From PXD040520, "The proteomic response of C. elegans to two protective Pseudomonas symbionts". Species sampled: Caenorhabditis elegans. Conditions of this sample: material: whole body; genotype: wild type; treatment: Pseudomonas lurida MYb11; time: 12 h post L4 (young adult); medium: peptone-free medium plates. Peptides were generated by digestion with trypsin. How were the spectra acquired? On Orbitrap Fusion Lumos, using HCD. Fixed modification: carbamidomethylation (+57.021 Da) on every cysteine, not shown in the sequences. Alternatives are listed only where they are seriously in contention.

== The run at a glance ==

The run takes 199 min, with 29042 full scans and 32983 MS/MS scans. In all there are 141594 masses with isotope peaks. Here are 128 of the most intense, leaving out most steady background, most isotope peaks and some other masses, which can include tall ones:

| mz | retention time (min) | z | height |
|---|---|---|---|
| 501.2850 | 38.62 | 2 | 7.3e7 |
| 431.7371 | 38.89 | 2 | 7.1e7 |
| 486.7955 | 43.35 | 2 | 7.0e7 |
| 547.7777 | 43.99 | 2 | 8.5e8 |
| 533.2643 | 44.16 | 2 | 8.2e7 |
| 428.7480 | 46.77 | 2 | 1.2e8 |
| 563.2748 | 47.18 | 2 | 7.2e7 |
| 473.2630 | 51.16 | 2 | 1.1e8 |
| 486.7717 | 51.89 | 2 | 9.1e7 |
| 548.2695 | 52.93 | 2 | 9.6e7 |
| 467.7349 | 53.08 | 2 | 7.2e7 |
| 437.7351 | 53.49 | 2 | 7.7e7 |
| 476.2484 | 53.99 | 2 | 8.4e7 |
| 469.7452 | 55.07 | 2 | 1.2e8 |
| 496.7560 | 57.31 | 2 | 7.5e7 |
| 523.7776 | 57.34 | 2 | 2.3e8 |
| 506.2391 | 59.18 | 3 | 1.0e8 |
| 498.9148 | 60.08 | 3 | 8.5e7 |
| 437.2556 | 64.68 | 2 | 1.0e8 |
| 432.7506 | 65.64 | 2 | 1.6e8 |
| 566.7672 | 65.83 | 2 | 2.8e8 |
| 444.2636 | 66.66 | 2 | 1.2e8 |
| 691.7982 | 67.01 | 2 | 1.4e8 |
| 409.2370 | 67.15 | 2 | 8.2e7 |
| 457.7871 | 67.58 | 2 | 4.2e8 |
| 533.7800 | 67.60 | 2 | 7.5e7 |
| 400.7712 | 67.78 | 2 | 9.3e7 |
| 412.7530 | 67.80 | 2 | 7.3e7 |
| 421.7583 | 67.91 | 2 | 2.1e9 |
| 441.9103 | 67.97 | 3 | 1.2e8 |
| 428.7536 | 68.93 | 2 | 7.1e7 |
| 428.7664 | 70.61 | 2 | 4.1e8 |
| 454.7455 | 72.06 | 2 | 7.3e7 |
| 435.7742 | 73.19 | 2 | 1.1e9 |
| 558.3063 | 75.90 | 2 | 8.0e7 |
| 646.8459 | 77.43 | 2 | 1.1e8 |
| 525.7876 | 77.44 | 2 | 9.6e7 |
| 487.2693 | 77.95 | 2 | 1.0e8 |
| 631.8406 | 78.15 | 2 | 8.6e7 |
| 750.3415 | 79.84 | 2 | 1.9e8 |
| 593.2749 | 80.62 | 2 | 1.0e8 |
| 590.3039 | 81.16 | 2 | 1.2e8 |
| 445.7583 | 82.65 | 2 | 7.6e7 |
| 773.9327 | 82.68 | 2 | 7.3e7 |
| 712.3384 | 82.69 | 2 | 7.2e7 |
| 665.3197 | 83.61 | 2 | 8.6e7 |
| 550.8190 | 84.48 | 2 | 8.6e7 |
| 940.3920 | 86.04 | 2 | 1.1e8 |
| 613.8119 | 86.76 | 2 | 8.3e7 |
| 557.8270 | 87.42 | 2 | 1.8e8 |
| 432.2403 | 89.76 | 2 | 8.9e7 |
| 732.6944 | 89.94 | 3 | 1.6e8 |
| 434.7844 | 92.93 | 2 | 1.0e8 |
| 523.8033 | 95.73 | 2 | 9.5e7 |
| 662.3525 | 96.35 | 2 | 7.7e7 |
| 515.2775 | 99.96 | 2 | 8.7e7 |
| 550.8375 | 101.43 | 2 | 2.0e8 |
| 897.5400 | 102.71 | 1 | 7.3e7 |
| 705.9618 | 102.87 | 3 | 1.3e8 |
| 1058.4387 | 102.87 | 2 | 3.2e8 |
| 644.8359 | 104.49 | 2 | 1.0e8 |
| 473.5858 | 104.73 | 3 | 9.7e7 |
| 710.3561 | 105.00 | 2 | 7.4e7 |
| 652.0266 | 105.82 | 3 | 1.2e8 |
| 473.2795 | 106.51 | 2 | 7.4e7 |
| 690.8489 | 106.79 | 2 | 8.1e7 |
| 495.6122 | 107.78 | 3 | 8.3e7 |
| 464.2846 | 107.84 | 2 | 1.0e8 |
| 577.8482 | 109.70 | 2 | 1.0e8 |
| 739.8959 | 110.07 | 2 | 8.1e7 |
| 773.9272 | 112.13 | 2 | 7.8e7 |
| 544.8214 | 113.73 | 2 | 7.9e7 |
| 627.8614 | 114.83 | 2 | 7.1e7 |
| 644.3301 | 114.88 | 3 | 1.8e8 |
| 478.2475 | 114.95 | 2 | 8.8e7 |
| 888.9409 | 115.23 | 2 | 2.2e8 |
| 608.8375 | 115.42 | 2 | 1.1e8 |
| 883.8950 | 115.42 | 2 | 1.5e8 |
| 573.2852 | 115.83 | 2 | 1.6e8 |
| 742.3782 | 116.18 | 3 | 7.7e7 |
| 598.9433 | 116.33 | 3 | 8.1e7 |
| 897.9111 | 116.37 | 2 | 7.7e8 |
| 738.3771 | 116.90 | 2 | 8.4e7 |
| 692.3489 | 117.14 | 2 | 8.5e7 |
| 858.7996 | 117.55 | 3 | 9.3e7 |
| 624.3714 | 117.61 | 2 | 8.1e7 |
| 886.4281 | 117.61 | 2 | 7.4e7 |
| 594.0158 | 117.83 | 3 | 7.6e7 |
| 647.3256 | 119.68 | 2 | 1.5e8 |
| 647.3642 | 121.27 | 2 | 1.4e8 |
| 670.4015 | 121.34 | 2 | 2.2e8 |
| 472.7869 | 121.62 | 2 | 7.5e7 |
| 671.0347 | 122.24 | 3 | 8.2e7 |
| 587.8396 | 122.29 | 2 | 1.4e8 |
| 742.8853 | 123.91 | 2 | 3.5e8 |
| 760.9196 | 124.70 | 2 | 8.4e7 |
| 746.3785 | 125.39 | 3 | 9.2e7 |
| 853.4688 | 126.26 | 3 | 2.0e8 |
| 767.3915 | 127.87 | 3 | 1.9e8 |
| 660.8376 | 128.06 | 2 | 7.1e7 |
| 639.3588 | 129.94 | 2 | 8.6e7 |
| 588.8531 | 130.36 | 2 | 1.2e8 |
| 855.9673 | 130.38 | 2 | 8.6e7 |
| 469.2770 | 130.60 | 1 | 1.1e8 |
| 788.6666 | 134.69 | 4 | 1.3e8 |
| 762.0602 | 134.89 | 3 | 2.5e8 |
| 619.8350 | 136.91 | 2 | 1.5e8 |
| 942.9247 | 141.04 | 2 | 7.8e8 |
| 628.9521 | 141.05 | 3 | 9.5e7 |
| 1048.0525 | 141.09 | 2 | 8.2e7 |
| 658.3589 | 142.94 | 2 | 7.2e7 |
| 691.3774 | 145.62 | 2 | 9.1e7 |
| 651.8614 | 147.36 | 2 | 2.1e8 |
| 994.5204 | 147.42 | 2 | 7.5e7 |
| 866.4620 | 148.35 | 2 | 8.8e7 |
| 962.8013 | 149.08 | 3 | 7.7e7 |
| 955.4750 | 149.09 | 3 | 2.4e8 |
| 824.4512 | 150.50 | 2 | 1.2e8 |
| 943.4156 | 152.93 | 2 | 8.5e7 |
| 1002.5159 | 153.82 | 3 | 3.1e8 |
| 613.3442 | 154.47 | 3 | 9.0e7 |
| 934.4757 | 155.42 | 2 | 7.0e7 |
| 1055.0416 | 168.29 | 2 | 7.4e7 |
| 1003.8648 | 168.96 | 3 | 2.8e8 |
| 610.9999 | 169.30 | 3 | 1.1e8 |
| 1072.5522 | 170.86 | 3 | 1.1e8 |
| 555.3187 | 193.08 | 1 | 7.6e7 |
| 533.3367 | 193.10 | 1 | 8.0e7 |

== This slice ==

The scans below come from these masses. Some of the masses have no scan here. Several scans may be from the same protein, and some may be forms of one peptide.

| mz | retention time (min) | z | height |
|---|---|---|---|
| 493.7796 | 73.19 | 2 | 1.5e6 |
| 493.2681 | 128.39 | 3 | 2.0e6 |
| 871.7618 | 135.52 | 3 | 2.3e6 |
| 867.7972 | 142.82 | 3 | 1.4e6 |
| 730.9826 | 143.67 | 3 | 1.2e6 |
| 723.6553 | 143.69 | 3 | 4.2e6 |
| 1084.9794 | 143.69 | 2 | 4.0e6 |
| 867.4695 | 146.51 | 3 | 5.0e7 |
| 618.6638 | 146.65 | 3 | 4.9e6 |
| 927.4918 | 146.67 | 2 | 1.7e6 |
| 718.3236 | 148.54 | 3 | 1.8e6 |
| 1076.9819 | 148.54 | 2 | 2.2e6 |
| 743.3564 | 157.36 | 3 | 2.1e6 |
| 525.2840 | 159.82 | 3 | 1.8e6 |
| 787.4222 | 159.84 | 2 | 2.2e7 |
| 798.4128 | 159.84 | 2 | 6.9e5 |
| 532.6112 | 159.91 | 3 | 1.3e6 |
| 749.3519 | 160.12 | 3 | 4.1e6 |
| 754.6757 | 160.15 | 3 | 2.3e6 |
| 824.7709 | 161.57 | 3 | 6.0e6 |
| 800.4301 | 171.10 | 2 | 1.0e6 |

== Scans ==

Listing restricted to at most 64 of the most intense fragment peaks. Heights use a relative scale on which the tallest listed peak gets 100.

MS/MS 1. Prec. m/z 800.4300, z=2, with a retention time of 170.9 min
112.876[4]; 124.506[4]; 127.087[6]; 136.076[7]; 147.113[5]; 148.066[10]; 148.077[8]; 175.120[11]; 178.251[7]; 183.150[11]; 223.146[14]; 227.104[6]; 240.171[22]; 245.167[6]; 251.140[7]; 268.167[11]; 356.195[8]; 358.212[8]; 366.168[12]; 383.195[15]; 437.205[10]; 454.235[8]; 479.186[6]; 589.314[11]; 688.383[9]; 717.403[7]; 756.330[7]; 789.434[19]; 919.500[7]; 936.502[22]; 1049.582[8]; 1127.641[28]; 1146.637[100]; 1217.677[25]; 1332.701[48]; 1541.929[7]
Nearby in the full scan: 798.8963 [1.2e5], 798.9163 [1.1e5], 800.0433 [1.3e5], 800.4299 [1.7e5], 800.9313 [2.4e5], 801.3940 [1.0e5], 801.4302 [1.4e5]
Best candidate: (+26)-QLDAPLFTVWLDR - 45%
Peak identities: 127.087 (a(1)); 175.120 (y(1)); 240.171 (a(2)); 251.140 (b(2)-NH3); 268.167 (b(2)); 366.168 (b(3)-NH3); 383.195 (b(3)); 437.205 (b(4)-NH3); 454.235 (b(4)); 589.314 (y(4)); 688.383 (y(5)); 789.434 (y(6)); 936.502 (y(7)); 1049.582 (y(8)); 1146.637 (y(9)); 1217.677 (y(10)); 1332.701 (y(11))

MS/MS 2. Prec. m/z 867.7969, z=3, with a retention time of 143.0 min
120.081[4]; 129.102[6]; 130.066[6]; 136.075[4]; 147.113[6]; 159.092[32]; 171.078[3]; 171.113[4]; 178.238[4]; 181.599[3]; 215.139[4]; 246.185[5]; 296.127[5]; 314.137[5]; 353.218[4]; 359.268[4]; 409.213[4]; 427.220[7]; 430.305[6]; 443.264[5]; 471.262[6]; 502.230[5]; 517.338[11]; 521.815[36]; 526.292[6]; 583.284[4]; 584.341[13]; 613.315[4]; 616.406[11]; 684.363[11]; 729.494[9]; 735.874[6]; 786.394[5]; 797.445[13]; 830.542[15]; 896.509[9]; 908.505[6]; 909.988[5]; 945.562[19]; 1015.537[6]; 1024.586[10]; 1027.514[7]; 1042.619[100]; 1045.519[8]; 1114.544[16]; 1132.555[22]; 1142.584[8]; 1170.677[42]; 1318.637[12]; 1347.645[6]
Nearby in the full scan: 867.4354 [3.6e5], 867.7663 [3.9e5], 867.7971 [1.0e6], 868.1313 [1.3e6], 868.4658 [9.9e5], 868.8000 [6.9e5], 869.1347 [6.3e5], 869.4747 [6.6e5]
Best candidate: KDQVISDTGTSWLGAPN(deam)TIVSAIVK - 99%
Peak identities: 129.102 (y(1)-H2O); 147.113 (y(1)); 159.092 (immonium W); 171.113 (int. LG); 215.139 (int. TI); 246.185 (y(2)); 296.127 (int. PN(deam)T-H2O); 314.137 (int. PN(deam)T); 359.268 (y(3)); 427.220 (int. PN(deam)TI); 430.305 (y(4)); 443.264 (a(4)); 471.262 (b(4)); 517.338 (y(5)); 521.815 (y(10)++); 526.292 (int. PN(deam)TIV); 584.341 (b(5)); 616.406 (y(6)); 729.494 (y(7)); 735.874 (b(14)-H2O++); 786.394 (b(7)); 830.542 (y(8)); 908.505 (y(18)++); 945.562 (y(9)); 1027.514 (b(10)-H2O); 1042.619 (y(10)); 1045.519 (b(10)); 1114.544 (b(11)-H2O); 1132.555 (b(11)); 1170.677 (y(12)); 1318.637 (b(12))

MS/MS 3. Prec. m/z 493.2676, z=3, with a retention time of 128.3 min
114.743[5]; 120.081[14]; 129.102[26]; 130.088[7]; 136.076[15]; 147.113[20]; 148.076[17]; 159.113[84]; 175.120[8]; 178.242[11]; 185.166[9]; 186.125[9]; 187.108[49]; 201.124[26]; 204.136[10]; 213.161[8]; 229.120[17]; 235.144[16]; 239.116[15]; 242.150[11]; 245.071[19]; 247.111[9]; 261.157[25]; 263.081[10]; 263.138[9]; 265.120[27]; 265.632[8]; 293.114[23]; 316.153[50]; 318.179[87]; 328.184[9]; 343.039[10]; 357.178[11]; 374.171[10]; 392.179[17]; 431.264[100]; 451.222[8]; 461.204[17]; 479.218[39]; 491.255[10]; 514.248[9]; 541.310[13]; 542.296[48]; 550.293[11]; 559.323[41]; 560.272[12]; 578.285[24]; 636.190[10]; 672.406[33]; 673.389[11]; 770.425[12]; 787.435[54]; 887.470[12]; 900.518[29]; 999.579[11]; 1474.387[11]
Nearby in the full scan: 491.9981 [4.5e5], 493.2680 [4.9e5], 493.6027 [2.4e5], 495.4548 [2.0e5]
Best candidate: SVEYVLDLQLGGGK - 99%
Peak identities: 129.102 (y(1)-H2O); 130.088 (y(1)-NH3); 136.076 (immonium Y); 147.113 (y(1)); 159.113 (a(2)); 185.166 (int. VL-CO); 186.125 (y(2)-H2O); 187.108 (b(2)); 201.124 (int. VE-CO); 204.136 (y(2)); 213.161 (int. VL); 229.120 (int. VE); 242.150 (int. LQ); 261.157 (y(3)); 265.120 (int. EY-CO); 293.114 (int. EY); 316.153 (b(3)); 318.179 (y(4)); 357.178 (int. DLQ); 431.264 (y(5)); 451.222 (a(4)); 461.204 (b(4)-H2O); 479.218 (b(4)); 491.255 (int. VEYV); 542.296 (y(6)-NH3); 550.293 (a(5)); 559.323 (y(6)); 560.272 (b(5)-H2O); 578.285 (b(5)); 672.406 (y(7)); 787.435 (y(8)); 900.518 (y(9)); 999.579 (y(10))

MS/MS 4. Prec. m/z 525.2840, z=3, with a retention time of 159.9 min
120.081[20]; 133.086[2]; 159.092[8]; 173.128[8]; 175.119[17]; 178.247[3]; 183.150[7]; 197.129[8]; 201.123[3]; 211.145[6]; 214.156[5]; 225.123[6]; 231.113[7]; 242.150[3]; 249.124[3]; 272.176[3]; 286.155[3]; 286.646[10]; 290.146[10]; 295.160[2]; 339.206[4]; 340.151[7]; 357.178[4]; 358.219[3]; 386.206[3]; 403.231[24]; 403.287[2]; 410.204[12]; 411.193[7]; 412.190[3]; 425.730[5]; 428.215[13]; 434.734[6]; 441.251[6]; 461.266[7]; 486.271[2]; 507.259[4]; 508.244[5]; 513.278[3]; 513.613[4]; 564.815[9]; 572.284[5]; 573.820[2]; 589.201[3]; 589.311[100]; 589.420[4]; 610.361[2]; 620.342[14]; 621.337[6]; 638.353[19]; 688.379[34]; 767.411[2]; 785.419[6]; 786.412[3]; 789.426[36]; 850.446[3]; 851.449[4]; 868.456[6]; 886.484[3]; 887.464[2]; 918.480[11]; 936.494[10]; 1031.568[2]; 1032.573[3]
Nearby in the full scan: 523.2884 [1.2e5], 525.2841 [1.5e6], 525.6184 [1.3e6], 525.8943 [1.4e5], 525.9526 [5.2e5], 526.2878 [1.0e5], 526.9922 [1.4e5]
Best candidate: QLDAPLFTVWLDR - 99%
Peak identities: 120.081 (immonium F); 159.092 (immonium W); 173.128 (int. TV-CO); 175.119 (y(1)); 183.150 (int. PL-CO); 201.123 (int. TV); 211.145 (int. PL); 214.156 (a(2)); 225.123 (b(2)-NH3); 231.113 (int. FT-H2O); 242.150 (b(2)); 249.124 (int. FT); 286.155 (y(4)-H2O++); 286.646 (y(4)-NH3++); 290.146 (y(2)); 295.160 (y(4)++); 340.151 (b(3)-NH3); 357.178 (b(3)); 386.206 (y(3)-NH3); 403.231 (y(3)); 410.204 (b(4)-H2O); 411.193 (b(4)-NH3); 428.215 (b(4)); 507.259 (b(5)-H2O); 508.244 (b(5)-NH3); 564.815 (y(9)-H2O++); 572.284 (y(4)-NH3); 573.820 (y(9)++); 589.311 (y(4)); 610.361 (a(6)); 620.342 (b(6)-H2O); 638.353 (b(6)); 688.379 (y(5)); 767.411 (b(7)-H2O); 785.419 (b(7)); 789.426 (y(6)); 868.456 (b(8)-H2O); 918.480 (y(7)-H2O); 936.494 (y(7)); 1031.568 (y(8)-H2O); 1032.573 (y(8)-H2O isotope)

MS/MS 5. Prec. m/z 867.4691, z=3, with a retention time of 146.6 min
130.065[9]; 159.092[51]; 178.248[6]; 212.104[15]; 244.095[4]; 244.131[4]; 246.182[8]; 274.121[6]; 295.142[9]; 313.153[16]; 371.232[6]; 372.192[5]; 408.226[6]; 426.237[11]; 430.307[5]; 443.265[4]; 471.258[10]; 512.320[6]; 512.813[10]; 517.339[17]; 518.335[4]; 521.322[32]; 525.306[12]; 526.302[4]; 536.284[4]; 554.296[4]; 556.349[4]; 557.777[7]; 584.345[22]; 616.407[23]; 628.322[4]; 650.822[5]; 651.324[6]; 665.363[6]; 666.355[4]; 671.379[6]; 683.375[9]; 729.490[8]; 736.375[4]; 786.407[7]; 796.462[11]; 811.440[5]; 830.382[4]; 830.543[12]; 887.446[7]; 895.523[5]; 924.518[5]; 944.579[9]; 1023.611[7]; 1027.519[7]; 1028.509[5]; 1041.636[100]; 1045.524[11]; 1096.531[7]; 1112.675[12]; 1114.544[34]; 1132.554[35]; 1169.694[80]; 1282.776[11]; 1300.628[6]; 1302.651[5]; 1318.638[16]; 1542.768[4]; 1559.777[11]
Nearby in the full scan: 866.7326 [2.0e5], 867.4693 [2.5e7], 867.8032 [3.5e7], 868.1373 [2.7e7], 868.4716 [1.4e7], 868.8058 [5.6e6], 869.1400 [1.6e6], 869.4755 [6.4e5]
Compared with scan 2, this peptide measures about 0.98 Da lighter. Shared peaks include that scan's b(11), b(12), y(2), y(4), y(5), y(6), y(7) and y(8). Moved by the same mass, divided by the ion's charge: that scan's y(9) to 944.579, y(10) to 1041.636, y(10)++ to 521.322, y(12) to 1169.694.
Best candidate: KDQVISDTGTSWLGAPNTIVSAIVK - 99%
Peak identities: 159.092 (immonium W); 212.104 (int. PN); 244.095 (int. DQ); 244.131 (b(2)); 246.182 (y(2)); 274.121 (int. SW); 295.142 (int. PNT-H2O); 313.153 (int. PNT); 371.232 (int. IVSA); 372.192 (b(3)); 426.237 (int. PNTI); 430.307 (y(4)); 443.265 (a(4)); 471.258 (b(4)); 512.320 (y(10)-H2O++); 512.813 (y(10)-NH3++); 517.339 (y(5)); 521.322 (y(10)++); 525.306 (int. PNTIV); 556.349 (a(5)); 557.777 (b(11)-H2O++); 584.345 (b(5)); 616.407 (y(6)); 650.822 (b(12)-H2O++); 651.324 (b(12)-H2O++ isotope); 671.379 (b(6)); 729.490 (y(7)); 786.407 (b(7)); 830.543 (y(8)); 887.446 (b(8)); 944.579 (y(9)); 1023.611 (y(10)-H2O); 1027.519 (b(10)-H2O); 1028.509 (b(10)-NH3); 1041.636 (y(10)); 1045.524 (b(10)); 1112.675 (y(11)); 1114.544 (b(11)-H2O); 1132.554 (b(11)); 1169.694 (y(12)); 1282.776 (y(13)); 1300.628 (b(12)-H2O); 1318.638 (b(12)); 1542.768 (b(15)-NH3); 1559.777 (b(15))

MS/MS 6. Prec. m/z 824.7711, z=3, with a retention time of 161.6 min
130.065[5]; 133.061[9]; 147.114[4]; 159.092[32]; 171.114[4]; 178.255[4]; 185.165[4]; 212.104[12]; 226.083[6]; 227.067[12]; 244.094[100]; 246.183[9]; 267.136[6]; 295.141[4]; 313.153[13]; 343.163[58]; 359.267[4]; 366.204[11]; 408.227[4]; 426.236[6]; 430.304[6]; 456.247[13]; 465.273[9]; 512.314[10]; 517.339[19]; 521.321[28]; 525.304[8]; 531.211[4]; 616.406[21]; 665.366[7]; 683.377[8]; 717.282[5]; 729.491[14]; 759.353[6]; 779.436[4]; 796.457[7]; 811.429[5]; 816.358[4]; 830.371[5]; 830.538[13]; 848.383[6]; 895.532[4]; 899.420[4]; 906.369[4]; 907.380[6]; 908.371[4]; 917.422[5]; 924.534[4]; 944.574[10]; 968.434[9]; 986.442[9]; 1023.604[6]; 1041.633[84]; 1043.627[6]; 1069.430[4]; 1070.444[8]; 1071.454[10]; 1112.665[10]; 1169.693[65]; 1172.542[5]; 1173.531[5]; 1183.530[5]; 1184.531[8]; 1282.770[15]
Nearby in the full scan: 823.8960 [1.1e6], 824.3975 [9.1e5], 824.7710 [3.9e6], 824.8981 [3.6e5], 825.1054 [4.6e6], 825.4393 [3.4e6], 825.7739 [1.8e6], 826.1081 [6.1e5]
Compared with scan 5, the neutral mass is about 128.09 Da lighter. Recurring here: scan 5's y(7), y(8), y(9), y(10), y(10)++, y(11), y(12) and y(13). Shifted by that mass: that scan's b(3) to 244.094 (b(2) here), b(4) to 343.163 (b(3) here), b(5) to 456.247 (b(4) here), b(8) to 759.353 (b(7) here), b(10) to 917.422 (b(9) here).
Best candidate: DQVISDTGTSWLGAPNTIVSAIVK - 99%
Peak identities: 147.114 (y(1)); 159.092 (immonium W); 171.114 (int. LG); 212.104 (int. PN); 226.083 (b(2)-H2O); 227.067 (b(2)-NH3); 244.094 (b(2)); 246.183 (y(2)); 295.141 (int. PNT-H2O); 313.153 (int. PNT); 343.163 (b(3)); 359.267 (y(3)); 426.236 (int. PNTI); 430.304 (y(4)); 456.247 (b(4)); 512.314 (y(10)-H2O++); 517.339 (y(5)); 521.321 (y(10)++); 525.304 (int. PNTIV); 616.406 (y(6)); 729.491 (y(7)); 759.353 (b(7)); 830.538 (y(8)); 899.420 (b(9)-H2O); 917.422 (b(9)); 944.574 (y(9)); 986.442 (b(10)-H2O); 1041.633 (y(10)); 1112.665 (y(11)); 1169.693 (y(12)); 1282.770 (y(13))

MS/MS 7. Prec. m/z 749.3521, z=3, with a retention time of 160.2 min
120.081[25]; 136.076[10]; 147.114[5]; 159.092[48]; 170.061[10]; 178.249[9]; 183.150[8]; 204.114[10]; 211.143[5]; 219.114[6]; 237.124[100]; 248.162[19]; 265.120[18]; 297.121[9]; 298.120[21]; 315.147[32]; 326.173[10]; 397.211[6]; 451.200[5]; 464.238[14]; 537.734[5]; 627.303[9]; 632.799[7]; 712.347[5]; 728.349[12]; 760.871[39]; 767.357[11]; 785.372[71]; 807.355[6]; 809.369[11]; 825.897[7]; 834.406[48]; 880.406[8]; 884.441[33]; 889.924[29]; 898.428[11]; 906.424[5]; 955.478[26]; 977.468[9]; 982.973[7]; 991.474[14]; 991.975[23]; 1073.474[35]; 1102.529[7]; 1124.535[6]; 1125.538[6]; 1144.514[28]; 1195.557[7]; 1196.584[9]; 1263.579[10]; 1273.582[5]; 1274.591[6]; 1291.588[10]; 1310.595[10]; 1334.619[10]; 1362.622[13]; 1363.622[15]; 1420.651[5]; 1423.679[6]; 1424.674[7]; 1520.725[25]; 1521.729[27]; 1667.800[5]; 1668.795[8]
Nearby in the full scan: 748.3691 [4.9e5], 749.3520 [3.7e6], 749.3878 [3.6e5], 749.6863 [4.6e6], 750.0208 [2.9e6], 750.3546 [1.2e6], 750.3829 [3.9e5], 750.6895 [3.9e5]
Best candidate: TYWQFPLDAFAVGTYSETK + a sodium ion in place of a proton (+21.982 Da) (site open) - 90%
Peak identities: 120.081 (immonium F); 136.076 (immonium Y); 147.114 (y(1)); 159.092 (immonium W); 183.150 (int. PL-CO); 211.143 (int. PL); 219.114 (int. AF); 237.124 (a(2)); 248.162 (y(2)); 265.120 (b(2)); 315.147 (int. WQ); 451.200 (b(3)); 464.238 (y(4)); 627.303 (y(5)); 712.347 (y(13)++); 728.349 (y(6)); 760.871 (y(14)++); 767.357 (y(7)-H2O); 785.372 (y(7)); 825.897 (y(15)-NH3++); 834.406 (y(15)++); 884.441 (y(8)); 889.924 (y(16)-NH3++); 898.428 (y(16)++); 955.478 (y(9)); 991.474 (y(17)++); 991.975 (y(17)++ isotope); 1073.474 (b(8)); 1144.514 (b(9)); 1273.582 (b(10)-H2O); 1274.591 (b(10)-H2O isotope); 1291.588 (b(10)); 1310.595 (y(12)); 1334.619 (a(11)); 1362.622 (b(11)); 1363.622 (b(11) isotope); 1423.679 (y(13)); 1424.674 (y(13) isotope); 1520.725 (y(14)); 1521.729 (y(14) isotope); 1667.800 (y(15)); 1668.795 (y(15) isotope)

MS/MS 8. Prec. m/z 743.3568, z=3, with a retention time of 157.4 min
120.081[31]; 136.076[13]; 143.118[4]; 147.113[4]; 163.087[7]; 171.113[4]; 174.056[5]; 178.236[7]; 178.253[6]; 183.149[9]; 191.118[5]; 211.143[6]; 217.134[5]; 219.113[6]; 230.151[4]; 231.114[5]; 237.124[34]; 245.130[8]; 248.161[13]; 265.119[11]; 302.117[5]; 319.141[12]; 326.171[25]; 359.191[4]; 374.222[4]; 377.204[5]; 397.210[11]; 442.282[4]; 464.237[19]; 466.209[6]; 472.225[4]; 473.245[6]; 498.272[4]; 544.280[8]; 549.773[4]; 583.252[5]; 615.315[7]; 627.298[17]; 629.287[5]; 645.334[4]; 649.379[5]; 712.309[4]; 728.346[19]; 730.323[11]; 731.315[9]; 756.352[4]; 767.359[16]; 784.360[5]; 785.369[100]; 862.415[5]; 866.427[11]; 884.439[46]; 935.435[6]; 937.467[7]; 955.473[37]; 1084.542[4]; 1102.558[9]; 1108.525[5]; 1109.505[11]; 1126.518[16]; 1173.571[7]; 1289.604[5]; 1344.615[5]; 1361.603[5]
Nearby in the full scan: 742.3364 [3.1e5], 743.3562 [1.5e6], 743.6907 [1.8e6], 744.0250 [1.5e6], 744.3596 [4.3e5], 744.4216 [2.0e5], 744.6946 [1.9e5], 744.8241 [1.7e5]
Against scan 7, this peptide measures about 17.99 Da lighter. Shared peaks include that scan's y(1), y(2), y(4), y(5), y(6), y(7), y(8) and y(9). Shifted by that mass: scan 7's b(9) to 1126.518, b(11) to 1344.615.
Best candidate: TYW(kyn)QFPLDAFAVGTYSETK - 85%
Peak identities: 120.081 (immonium F); 136.076 (immonium Y); 143.118 (int. AV-CO); 147.113 (y(1)); 171.113 (int. AV); 183.149 (int. PL-CO); 191.118 (int. AF-CO); 211.143 (int. PL); 217.134 (int. FP-CO); 219.113 (int. AF); 230.151 (y(2)-H2O); 237.124 (a(2)); 245.130 (int. FP); 248.161 (y(2)); 265.119 (b(2)); 319.141 (int. W(kyn)Q); 326.171 (int. PLD); 359.191 (y(3)-H2O); 377.204 (y(3)); 397.210 (int. PLDA); 464.237 (y(4)); 466.209 (int. W(kyn)QF); 544.280 (int. PLDAF); 583.252 (b(4)); 615.315 (int. PLDAFA); 627.298 (y(5)); 712.309 (b(5)-H2O); 728.346 (y(6)); 730.323 (b(5)); 767.359 (y(7)-H2O); 785.369 (y(7)); 866.427 (y(8)-H2O); 884.439 (y(8)); 937.467 (y(9)-H2O); 955.473 (y(9)); 1084.542 (y(10)-H2O); 1109.505 (b(9)-NH3); 1126.518 (b(9)); 1173.571 (y(11)); 1344.615 (b(11))

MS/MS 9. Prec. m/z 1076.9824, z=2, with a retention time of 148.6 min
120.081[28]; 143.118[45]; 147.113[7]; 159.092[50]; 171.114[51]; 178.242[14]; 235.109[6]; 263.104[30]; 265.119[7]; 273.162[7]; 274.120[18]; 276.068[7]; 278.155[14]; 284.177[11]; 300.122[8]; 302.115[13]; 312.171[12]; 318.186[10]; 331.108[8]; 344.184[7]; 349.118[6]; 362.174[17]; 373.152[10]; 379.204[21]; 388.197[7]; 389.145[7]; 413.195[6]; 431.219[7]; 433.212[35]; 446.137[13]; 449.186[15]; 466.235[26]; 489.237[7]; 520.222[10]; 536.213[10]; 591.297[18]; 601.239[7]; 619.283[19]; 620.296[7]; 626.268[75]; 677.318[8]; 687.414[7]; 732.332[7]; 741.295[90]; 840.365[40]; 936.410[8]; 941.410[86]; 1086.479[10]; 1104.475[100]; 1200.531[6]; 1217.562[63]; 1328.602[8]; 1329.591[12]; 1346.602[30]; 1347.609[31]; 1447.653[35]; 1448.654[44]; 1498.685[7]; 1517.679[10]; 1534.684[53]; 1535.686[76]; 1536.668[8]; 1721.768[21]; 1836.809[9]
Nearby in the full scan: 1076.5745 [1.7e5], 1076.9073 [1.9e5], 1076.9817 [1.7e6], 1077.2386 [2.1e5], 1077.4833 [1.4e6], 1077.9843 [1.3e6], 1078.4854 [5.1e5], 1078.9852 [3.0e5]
Best candidate: AVFDWSTELYTVDCSTMK - 99%
Peak identities: 120.081 (immonium F); 143.118 (a(2)); 147.113 (y(1)); 159.092 (immonium W); 171.114 (b(2)); 235.109 (int. FD-CO); 263.104 (int. FD); 265.119 (int. YT); 274.120 (int. WS); 276.068 (int. DC); 278.155 (y(2)); 302.115 (int. DW); 318.186 (b(3)); 331.108 (int. CST-H2O); 344.184 (int. TEL); 349.118 (int. CST); 362.174 (y(3)-NH3); 379.204 (y(3)); 389.145 (int. DWS); 431.219 (int. STEL); 433.212 (b(4)); 449.186 (int. FDW); 466.235 (y(4)); 536.213 (int. FDWS); 626.268 (y(5)); 741.295 (y(6)); 840.365 (y(7)); 936.410 (b(8)); 941.410 (y(8)); 1104.475 (y(9)); 1200.531 (y(10)-NH3); 1217.562 (y(10)); 1328.602 (y(11)-H2O); 1329.591 (y(11)-NH3); 1346.602 (y(11)); 1347.609 (y(11) isotope); 1447.653 (y(12)); 1448.654 (y(12) isotope); 1534.684 (y(13)); 1535.686 (y(13) isotope)

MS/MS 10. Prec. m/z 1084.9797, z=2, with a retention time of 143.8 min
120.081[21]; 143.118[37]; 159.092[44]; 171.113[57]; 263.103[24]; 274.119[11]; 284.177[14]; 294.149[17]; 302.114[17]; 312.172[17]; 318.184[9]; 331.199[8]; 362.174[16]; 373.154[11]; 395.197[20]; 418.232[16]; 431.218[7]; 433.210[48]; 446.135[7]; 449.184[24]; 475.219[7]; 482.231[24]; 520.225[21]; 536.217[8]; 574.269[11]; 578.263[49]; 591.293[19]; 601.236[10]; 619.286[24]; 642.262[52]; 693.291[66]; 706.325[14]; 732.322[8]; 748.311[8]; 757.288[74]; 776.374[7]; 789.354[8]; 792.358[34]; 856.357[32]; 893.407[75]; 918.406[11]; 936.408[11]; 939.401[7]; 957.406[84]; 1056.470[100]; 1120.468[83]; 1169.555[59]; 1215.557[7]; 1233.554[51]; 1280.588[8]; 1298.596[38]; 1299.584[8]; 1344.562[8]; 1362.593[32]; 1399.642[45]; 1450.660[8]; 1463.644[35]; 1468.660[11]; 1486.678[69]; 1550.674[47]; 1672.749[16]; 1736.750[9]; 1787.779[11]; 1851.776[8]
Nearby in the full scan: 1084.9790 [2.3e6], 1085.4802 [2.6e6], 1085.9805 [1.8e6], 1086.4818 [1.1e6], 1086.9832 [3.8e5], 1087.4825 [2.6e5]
Compared with scan 9, this peptide measures about 15.99 Da heavier. The peaks in common include that scan's b(2), b(3), b(4) and b(8). Shifted by that mass: that scan's y(2) to 294.149, y(3) to 395.197, y(4) to 482.231, y(5) to 642.262, y(6) to 757.288.
Best candidate: AVFDWSTELYTVDCSTM(ox)K - 99%
Peak identities: 120.081 (immonium F); 143.118 (a(2)); 159.092 (immonium W); 171.113 (b(2)); 263.103 (int. FD); 274.119 (int. WS); 294.149 (y(2)); 302.114 (int. DW); 318.184 (b(3)); 331.199 (y(3)-CH4SO); 362.174 (int. VFD); 395.197 (y(3)); 418.232 (y(4)-CH4SO); 431.218 (int. STEL); 433.210 (b(4)); 449.184 (int. FDW); 482.231 (y(4)); 536.217 (int. FDWS); 578.263 (y(5)-CH4SO); 591.293 (a(5)); 619.286 (b(5)); 642.262 (y(5)); 693.291 (y(6)-CH4SO); 706.325 (b(6)); 732.322 (y(12)++); 757.288 (y(6)); 789.354 (b(7)-H2O); 792.358 (y(7)-CH4SO); 856.357 (y(7)); 893.407 (y(8)-CH4SO); 918.406 (b(8)-H2O); 936.408 (b(8)); 939.401 (y(8)-H2O); 957.406 (y(8)); 1056.470 (y(9)-CH4SO); 1120.468 (y(9)); 1169.555 (y(10)-CH4SO); 1233.554 (y(10)); 1298.596 (y(11)-CH4SO); 1362.593 (y(11)); 1399.642 (y(12)-CH4SO); 1463.644 (y(12)); 1486.678 (y(13)-CH4SO); 1550.674 (y(13)); 1672.749 (y(14)-CH4SO); 1736.750 (y(14)); 1787.779 (y(15)-CH4SO); 1851.776 (y(15))

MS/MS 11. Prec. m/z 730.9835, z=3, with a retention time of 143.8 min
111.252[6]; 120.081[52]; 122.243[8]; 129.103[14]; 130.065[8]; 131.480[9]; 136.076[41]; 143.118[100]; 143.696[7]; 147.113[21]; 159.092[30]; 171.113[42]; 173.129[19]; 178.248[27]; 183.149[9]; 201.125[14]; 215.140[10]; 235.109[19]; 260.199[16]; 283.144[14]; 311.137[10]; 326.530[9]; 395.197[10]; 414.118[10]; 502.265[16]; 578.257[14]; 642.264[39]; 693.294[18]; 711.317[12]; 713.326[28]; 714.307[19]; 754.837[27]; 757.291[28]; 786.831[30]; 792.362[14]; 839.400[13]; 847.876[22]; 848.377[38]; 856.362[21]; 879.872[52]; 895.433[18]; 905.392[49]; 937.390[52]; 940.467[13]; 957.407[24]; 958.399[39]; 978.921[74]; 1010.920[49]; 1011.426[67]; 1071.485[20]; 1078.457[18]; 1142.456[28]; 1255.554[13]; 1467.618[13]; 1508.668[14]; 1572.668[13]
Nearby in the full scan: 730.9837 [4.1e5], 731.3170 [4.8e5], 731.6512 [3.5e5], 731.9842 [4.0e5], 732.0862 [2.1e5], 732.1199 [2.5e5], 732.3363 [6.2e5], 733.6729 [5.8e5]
Compared with scan 10, the neutral mass is about 21.98 Da heavier. Recurring here: scan 10's b(2), y(3), y(5), y(6), y(7) and y(8). Moved by the same mass: scan 10's b(8) to 958.399, y(13) to 1572.668.
Best candidate: AVFDWSTELYTVDCSTM(ox)K and a sodium ion in place of a proton (+21.982 Da), position not fixed by the fragments - 90%
Peak identities: 120.081 (immonium F); 129.103 (y(1)-H2O); 136.076 (immonium Y); 143.118 (a(2)); 147.113 (y(1)); 159.092 (immonium W); 171.113 (b(2)); 173.129 (int. TV-CO); 201.125 (int. TV); 395.197 (y(3)); 642.264 (y(5)); 693.294 (y(6)-CH4SO); 754.837 (y(13)-CH4SO++); 757.291 (y(6)); 786.831 (y(13)++); 792.362 (y(7)-CH4SO); 847.876 (y(14)-CH4SO++); 848.377 (y(14)-CH4SO++ isotope); 856.362 (y(7)); 879.872 (y(14)++); 905.392 (y(15)-CH4SO++); 937.390 (y(15)++); 957.407 (y(8)); 958.399 (b(8)); 978.921 (y(16)-CH4SO++); 1010.920 (y(16)++); 1011.426 (y(16)++ isotope); 1071.485 (b(9)); 1467.618 (y(12)-H2O); 1508.668 (y(13)-CH4SO); 1572.668 (y(13))

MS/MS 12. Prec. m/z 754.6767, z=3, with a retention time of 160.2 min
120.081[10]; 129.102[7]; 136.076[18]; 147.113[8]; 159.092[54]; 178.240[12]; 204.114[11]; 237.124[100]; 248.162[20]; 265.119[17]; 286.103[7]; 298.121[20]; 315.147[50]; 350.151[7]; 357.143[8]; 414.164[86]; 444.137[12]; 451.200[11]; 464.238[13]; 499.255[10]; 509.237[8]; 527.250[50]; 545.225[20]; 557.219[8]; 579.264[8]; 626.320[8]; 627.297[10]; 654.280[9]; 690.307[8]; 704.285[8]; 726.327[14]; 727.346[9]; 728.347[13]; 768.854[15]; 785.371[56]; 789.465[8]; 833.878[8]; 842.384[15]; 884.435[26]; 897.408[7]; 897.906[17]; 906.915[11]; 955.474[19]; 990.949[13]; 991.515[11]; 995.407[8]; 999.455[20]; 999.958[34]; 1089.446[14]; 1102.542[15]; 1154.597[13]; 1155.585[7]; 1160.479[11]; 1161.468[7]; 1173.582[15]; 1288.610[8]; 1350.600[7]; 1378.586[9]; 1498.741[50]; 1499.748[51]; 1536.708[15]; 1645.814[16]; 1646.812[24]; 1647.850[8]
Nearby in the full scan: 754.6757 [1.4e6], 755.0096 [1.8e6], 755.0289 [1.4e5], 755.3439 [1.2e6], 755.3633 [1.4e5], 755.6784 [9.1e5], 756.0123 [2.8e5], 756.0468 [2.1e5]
Relative to scan 7, the neutral mass is about 15.97 Da heavier. Recurring here: scan 7's y(1), y(2), y(4), y(5), y(6), y(7), y(8) and y(9). Moved by the same mass, divided by the ion's charge: scan 7's b(8) to 1089.446, b(9) to 1160.479, b(11) to 1378.586, y(14) to 1536.708, y(14)++ to 768.854.
Best candidate: TYWQFPLDAFAVGTYSETK, carrying a potassium ion in place of a proton (+37.956 Da) at an undetermined site - 90%
Peak identities: 120.081 (immonium F); 129.102 (y(1)-H2O); 136.076 (immonium Y); 147.113 (y(1)); 159.092 (immonium W); 237.124 (a(2)); 248.162 (y(2)); 265.119 (b(2)); 315.147 (int. WQ); 350.151 (int. YW); 451.200 (b(3)); 464.238 (y(4)); 579.264 (b(4)); 627.297 (y(5)); 726.327 (b(5)); 728.347 (y(6)); 768.854 (y(14)++); 785.371 (y(7)); 833.878 (y(15)-NH3++); 842.384 (y(15)++); 884.435 (y(8)); 897.408 (y(16)-H2O++); 897.906 (y(16)-NH3++); 955.474 (y(9)); 990.949 (y(17)-NH3++); 999.455 (y(17)++); 999.958 (y(17)++ isotope); 1089.446 (b(8)); 1102.542 (y(10)); 1155.585 (y(11)-H2O); 1160.479 (b(9)); 1173.582 (y(11)); 1350.600 (a(11)); 1378.586 (b(11)); 1536.708 (y(14))

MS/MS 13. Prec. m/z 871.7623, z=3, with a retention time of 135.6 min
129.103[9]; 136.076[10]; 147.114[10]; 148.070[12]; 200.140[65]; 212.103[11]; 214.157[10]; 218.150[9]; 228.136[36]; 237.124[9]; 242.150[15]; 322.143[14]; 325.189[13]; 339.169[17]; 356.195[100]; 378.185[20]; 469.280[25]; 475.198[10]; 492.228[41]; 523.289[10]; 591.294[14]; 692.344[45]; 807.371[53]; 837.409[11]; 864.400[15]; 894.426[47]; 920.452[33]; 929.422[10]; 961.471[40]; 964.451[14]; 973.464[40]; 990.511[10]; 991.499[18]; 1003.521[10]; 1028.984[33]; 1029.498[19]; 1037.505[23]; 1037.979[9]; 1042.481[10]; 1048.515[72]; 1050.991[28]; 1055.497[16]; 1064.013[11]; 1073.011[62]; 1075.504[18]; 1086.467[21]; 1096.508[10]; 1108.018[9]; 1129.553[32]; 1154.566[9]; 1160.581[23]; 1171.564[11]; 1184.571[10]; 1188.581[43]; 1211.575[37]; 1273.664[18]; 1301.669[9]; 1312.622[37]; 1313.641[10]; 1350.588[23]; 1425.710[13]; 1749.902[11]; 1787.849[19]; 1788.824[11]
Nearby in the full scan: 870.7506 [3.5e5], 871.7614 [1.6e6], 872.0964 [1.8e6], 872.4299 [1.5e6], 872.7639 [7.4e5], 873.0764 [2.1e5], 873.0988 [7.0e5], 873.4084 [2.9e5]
Best candidate: not identified

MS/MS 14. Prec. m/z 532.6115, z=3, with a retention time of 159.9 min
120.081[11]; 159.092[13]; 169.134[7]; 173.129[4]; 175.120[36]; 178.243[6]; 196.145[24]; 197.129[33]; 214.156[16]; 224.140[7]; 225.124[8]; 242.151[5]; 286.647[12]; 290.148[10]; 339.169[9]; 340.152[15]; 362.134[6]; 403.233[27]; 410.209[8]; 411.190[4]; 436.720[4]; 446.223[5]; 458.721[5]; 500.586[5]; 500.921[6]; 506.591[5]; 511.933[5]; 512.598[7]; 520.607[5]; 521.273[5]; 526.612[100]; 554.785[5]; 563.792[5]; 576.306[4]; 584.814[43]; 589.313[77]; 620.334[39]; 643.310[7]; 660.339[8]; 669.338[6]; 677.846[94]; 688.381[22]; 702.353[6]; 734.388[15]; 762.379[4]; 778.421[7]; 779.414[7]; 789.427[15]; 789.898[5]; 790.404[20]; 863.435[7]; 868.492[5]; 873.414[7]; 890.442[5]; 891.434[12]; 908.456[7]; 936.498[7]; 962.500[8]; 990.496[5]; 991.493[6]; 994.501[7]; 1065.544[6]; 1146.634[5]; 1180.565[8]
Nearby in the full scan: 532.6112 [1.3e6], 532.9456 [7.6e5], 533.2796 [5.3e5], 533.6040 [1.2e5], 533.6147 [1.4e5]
Compared with scan 4, the neutral mass is about 21.98 Da heavier. Recurring here: that scan's b(2), y(1), y(2), y(3), y(4), y(5), y(6) and y(7). Shifted by that mass: scan 4's b(6) to 660.339.
Best candidate: QLDAPLFTVWLDR with a sodium ion in place of a proton (+21.982 Da); the site is not settled - 90%
Peak identities: 120.081 (immonium F); 159.092 (immonium W); 175.120 (y(1)); 214.156 (a(2)); 224.140 (b(2)-H2O); 225.124 (b(2)-NH3); 242.151 (b(2)); 286.647 (y(4)-NH3++); 290.148 (y(2)); 362.134 (b(3)-NH3); 403.233 (y(3)); 526.612 (parent-H2O+++); 589.313 (y(4)); 643.310 (b(6)-NH3); 660.339 (b(6)); 669.338 (y(11)-NH3++); 677.846 (y(11)++); 688.381 (y(5)); 734.388 (y(12)++); 789.427 (y(6)); 890.442 (b(8)-H2O); 891.434 (b(8)-NH3); 908.456 (b(8)); 936.498 (y(7)); 990.496 (b(9)-NH3); 991.493 (b(9)-NH3 isotope); 1146.634 (y(9))

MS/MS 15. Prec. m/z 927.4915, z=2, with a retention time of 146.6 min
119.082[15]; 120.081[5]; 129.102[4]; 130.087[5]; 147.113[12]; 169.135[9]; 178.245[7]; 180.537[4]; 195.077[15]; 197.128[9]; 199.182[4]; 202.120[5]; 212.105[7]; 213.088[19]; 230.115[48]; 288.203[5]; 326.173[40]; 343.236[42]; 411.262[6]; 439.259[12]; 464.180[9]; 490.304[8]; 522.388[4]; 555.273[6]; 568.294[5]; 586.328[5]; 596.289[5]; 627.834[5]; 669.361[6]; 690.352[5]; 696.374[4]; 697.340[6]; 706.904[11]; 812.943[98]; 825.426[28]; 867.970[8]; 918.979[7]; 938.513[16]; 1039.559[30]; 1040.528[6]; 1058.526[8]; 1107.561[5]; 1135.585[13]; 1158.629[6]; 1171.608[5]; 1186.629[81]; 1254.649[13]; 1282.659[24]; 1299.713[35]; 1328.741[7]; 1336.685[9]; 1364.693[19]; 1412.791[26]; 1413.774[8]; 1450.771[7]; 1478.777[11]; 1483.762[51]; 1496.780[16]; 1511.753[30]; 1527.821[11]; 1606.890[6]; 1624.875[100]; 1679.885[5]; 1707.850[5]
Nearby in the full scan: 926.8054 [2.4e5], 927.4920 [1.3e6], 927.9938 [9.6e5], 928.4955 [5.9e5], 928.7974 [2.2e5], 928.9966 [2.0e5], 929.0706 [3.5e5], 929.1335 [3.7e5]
Best candidate: unassigned

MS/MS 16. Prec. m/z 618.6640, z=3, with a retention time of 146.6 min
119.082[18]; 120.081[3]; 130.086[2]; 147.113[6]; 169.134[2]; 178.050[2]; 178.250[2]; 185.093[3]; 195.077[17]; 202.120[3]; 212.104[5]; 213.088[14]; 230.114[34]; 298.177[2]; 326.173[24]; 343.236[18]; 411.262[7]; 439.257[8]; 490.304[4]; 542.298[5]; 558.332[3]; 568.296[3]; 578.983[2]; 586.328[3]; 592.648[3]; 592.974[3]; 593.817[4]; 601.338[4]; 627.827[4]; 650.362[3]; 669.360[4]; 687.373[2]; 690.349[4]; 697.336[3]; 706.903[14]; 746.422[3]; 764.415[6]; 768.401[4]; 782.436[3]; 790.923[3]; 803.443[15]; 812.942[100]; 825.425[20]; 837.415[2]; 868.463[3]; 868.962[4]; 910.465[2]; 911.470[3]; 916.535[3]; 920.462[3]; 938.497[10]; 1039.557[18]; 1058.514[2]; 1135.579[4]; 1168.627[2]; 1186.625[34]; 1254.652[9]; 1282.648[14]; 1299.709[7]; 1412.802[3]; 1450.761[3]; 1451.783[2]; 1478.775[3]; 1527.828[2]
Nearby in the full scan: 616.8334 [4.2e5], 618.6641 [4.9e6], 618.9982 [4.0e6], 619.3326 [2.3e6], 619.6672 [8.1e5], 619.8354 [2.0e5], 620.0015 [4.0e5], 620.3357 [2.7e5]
Best candidate: none found

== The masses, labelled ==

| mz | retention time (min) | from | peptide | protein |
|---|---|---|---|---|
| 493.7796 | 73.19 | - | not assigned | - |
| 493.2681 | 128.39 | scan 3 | SVEYVLDLQLGGGK | asp-1 |
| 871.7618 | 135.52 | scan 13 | not assigned | - |
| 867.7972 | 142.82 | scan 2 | KDQVISDTGTSWLGAPN(deam)TIVSAIVK | asp-1 |
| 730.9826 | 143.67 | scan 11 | AVFDWSTELYTVDCSTM(ox)K, carrying a sodium ion in place of a proton (+21.982 Da) at an undetermined site | asp-1 |
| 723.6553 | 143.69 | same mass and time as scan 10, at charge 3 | AVFDWSTELYTVDCSTM(ox)K | asp-1 |
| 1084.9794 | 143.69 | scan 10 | AVFDWSTELYTVDCSTM(ox)K | asp-1 |
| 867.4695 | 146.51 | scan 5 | KDQVISDTGTSWLGAPNTIVSAIVK | asp-1 |
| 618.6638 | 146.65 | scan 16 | not assigned | - |
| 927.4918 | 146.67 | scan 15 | not assigned | - |
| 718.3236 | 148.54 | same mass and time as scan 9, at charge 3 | AVFDWSTELYTVDCSTMK | asp-1 |
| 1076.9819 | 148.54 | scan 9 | AVFDWSTELYTVDCSTMK | asp-1 |
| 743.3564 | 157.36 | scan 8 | TYW(kyn)QFPLDAFAVGTYSETK | asp-1 |
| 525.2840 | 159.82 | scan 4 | QLDAPLFTVWLDR | asp-1 |
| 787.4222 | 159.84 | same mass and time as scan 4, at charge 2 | QLDAPLFTVWLDR | asp-1 |
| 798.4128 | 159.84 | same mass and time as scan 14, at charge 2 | QLDAPLFTVWLDR and a sodium ion in place of a proton (+21.982 Da), position not fixed by the fragments | asp-1 |
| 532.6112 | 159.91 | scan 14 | QLDAPLFTVWLDR plus a sodium ion in place of a proton (+21.982 Da), site not determined | asp-1 |
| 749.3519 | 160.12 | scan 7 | TYWQFPLDAFAVGTYSETK and a sodium ion in place of a proton (+21.982 Da), position not fixed by the fragments | asp-1 |
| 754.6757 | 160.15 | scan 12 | TYWQFPLDAFAVGTYSETK plus a potassium ion in place of a proton (+37.956 Da), site not determined | asp-1 |
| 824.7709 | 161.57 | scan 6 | DQVISDTGTSWLGAPNTIVSAIVK | asp-1 |
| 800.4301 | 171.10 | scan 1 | (+26)-QLDAPLFTVWLDR (only a guess) | asp-1, if the peptide is right |

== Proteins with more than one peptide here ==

- Scans 2, 3, 4, 5, 6, 7, 8, 9, 10, 11, 12 and 14: 6 peptides of Aspartic protease 1 (asp-1, G5EEI4). These scans cover residues 205-217, 253-296, 300-317 and 335-348 of its 396 residues. Scan 1 may belong here too.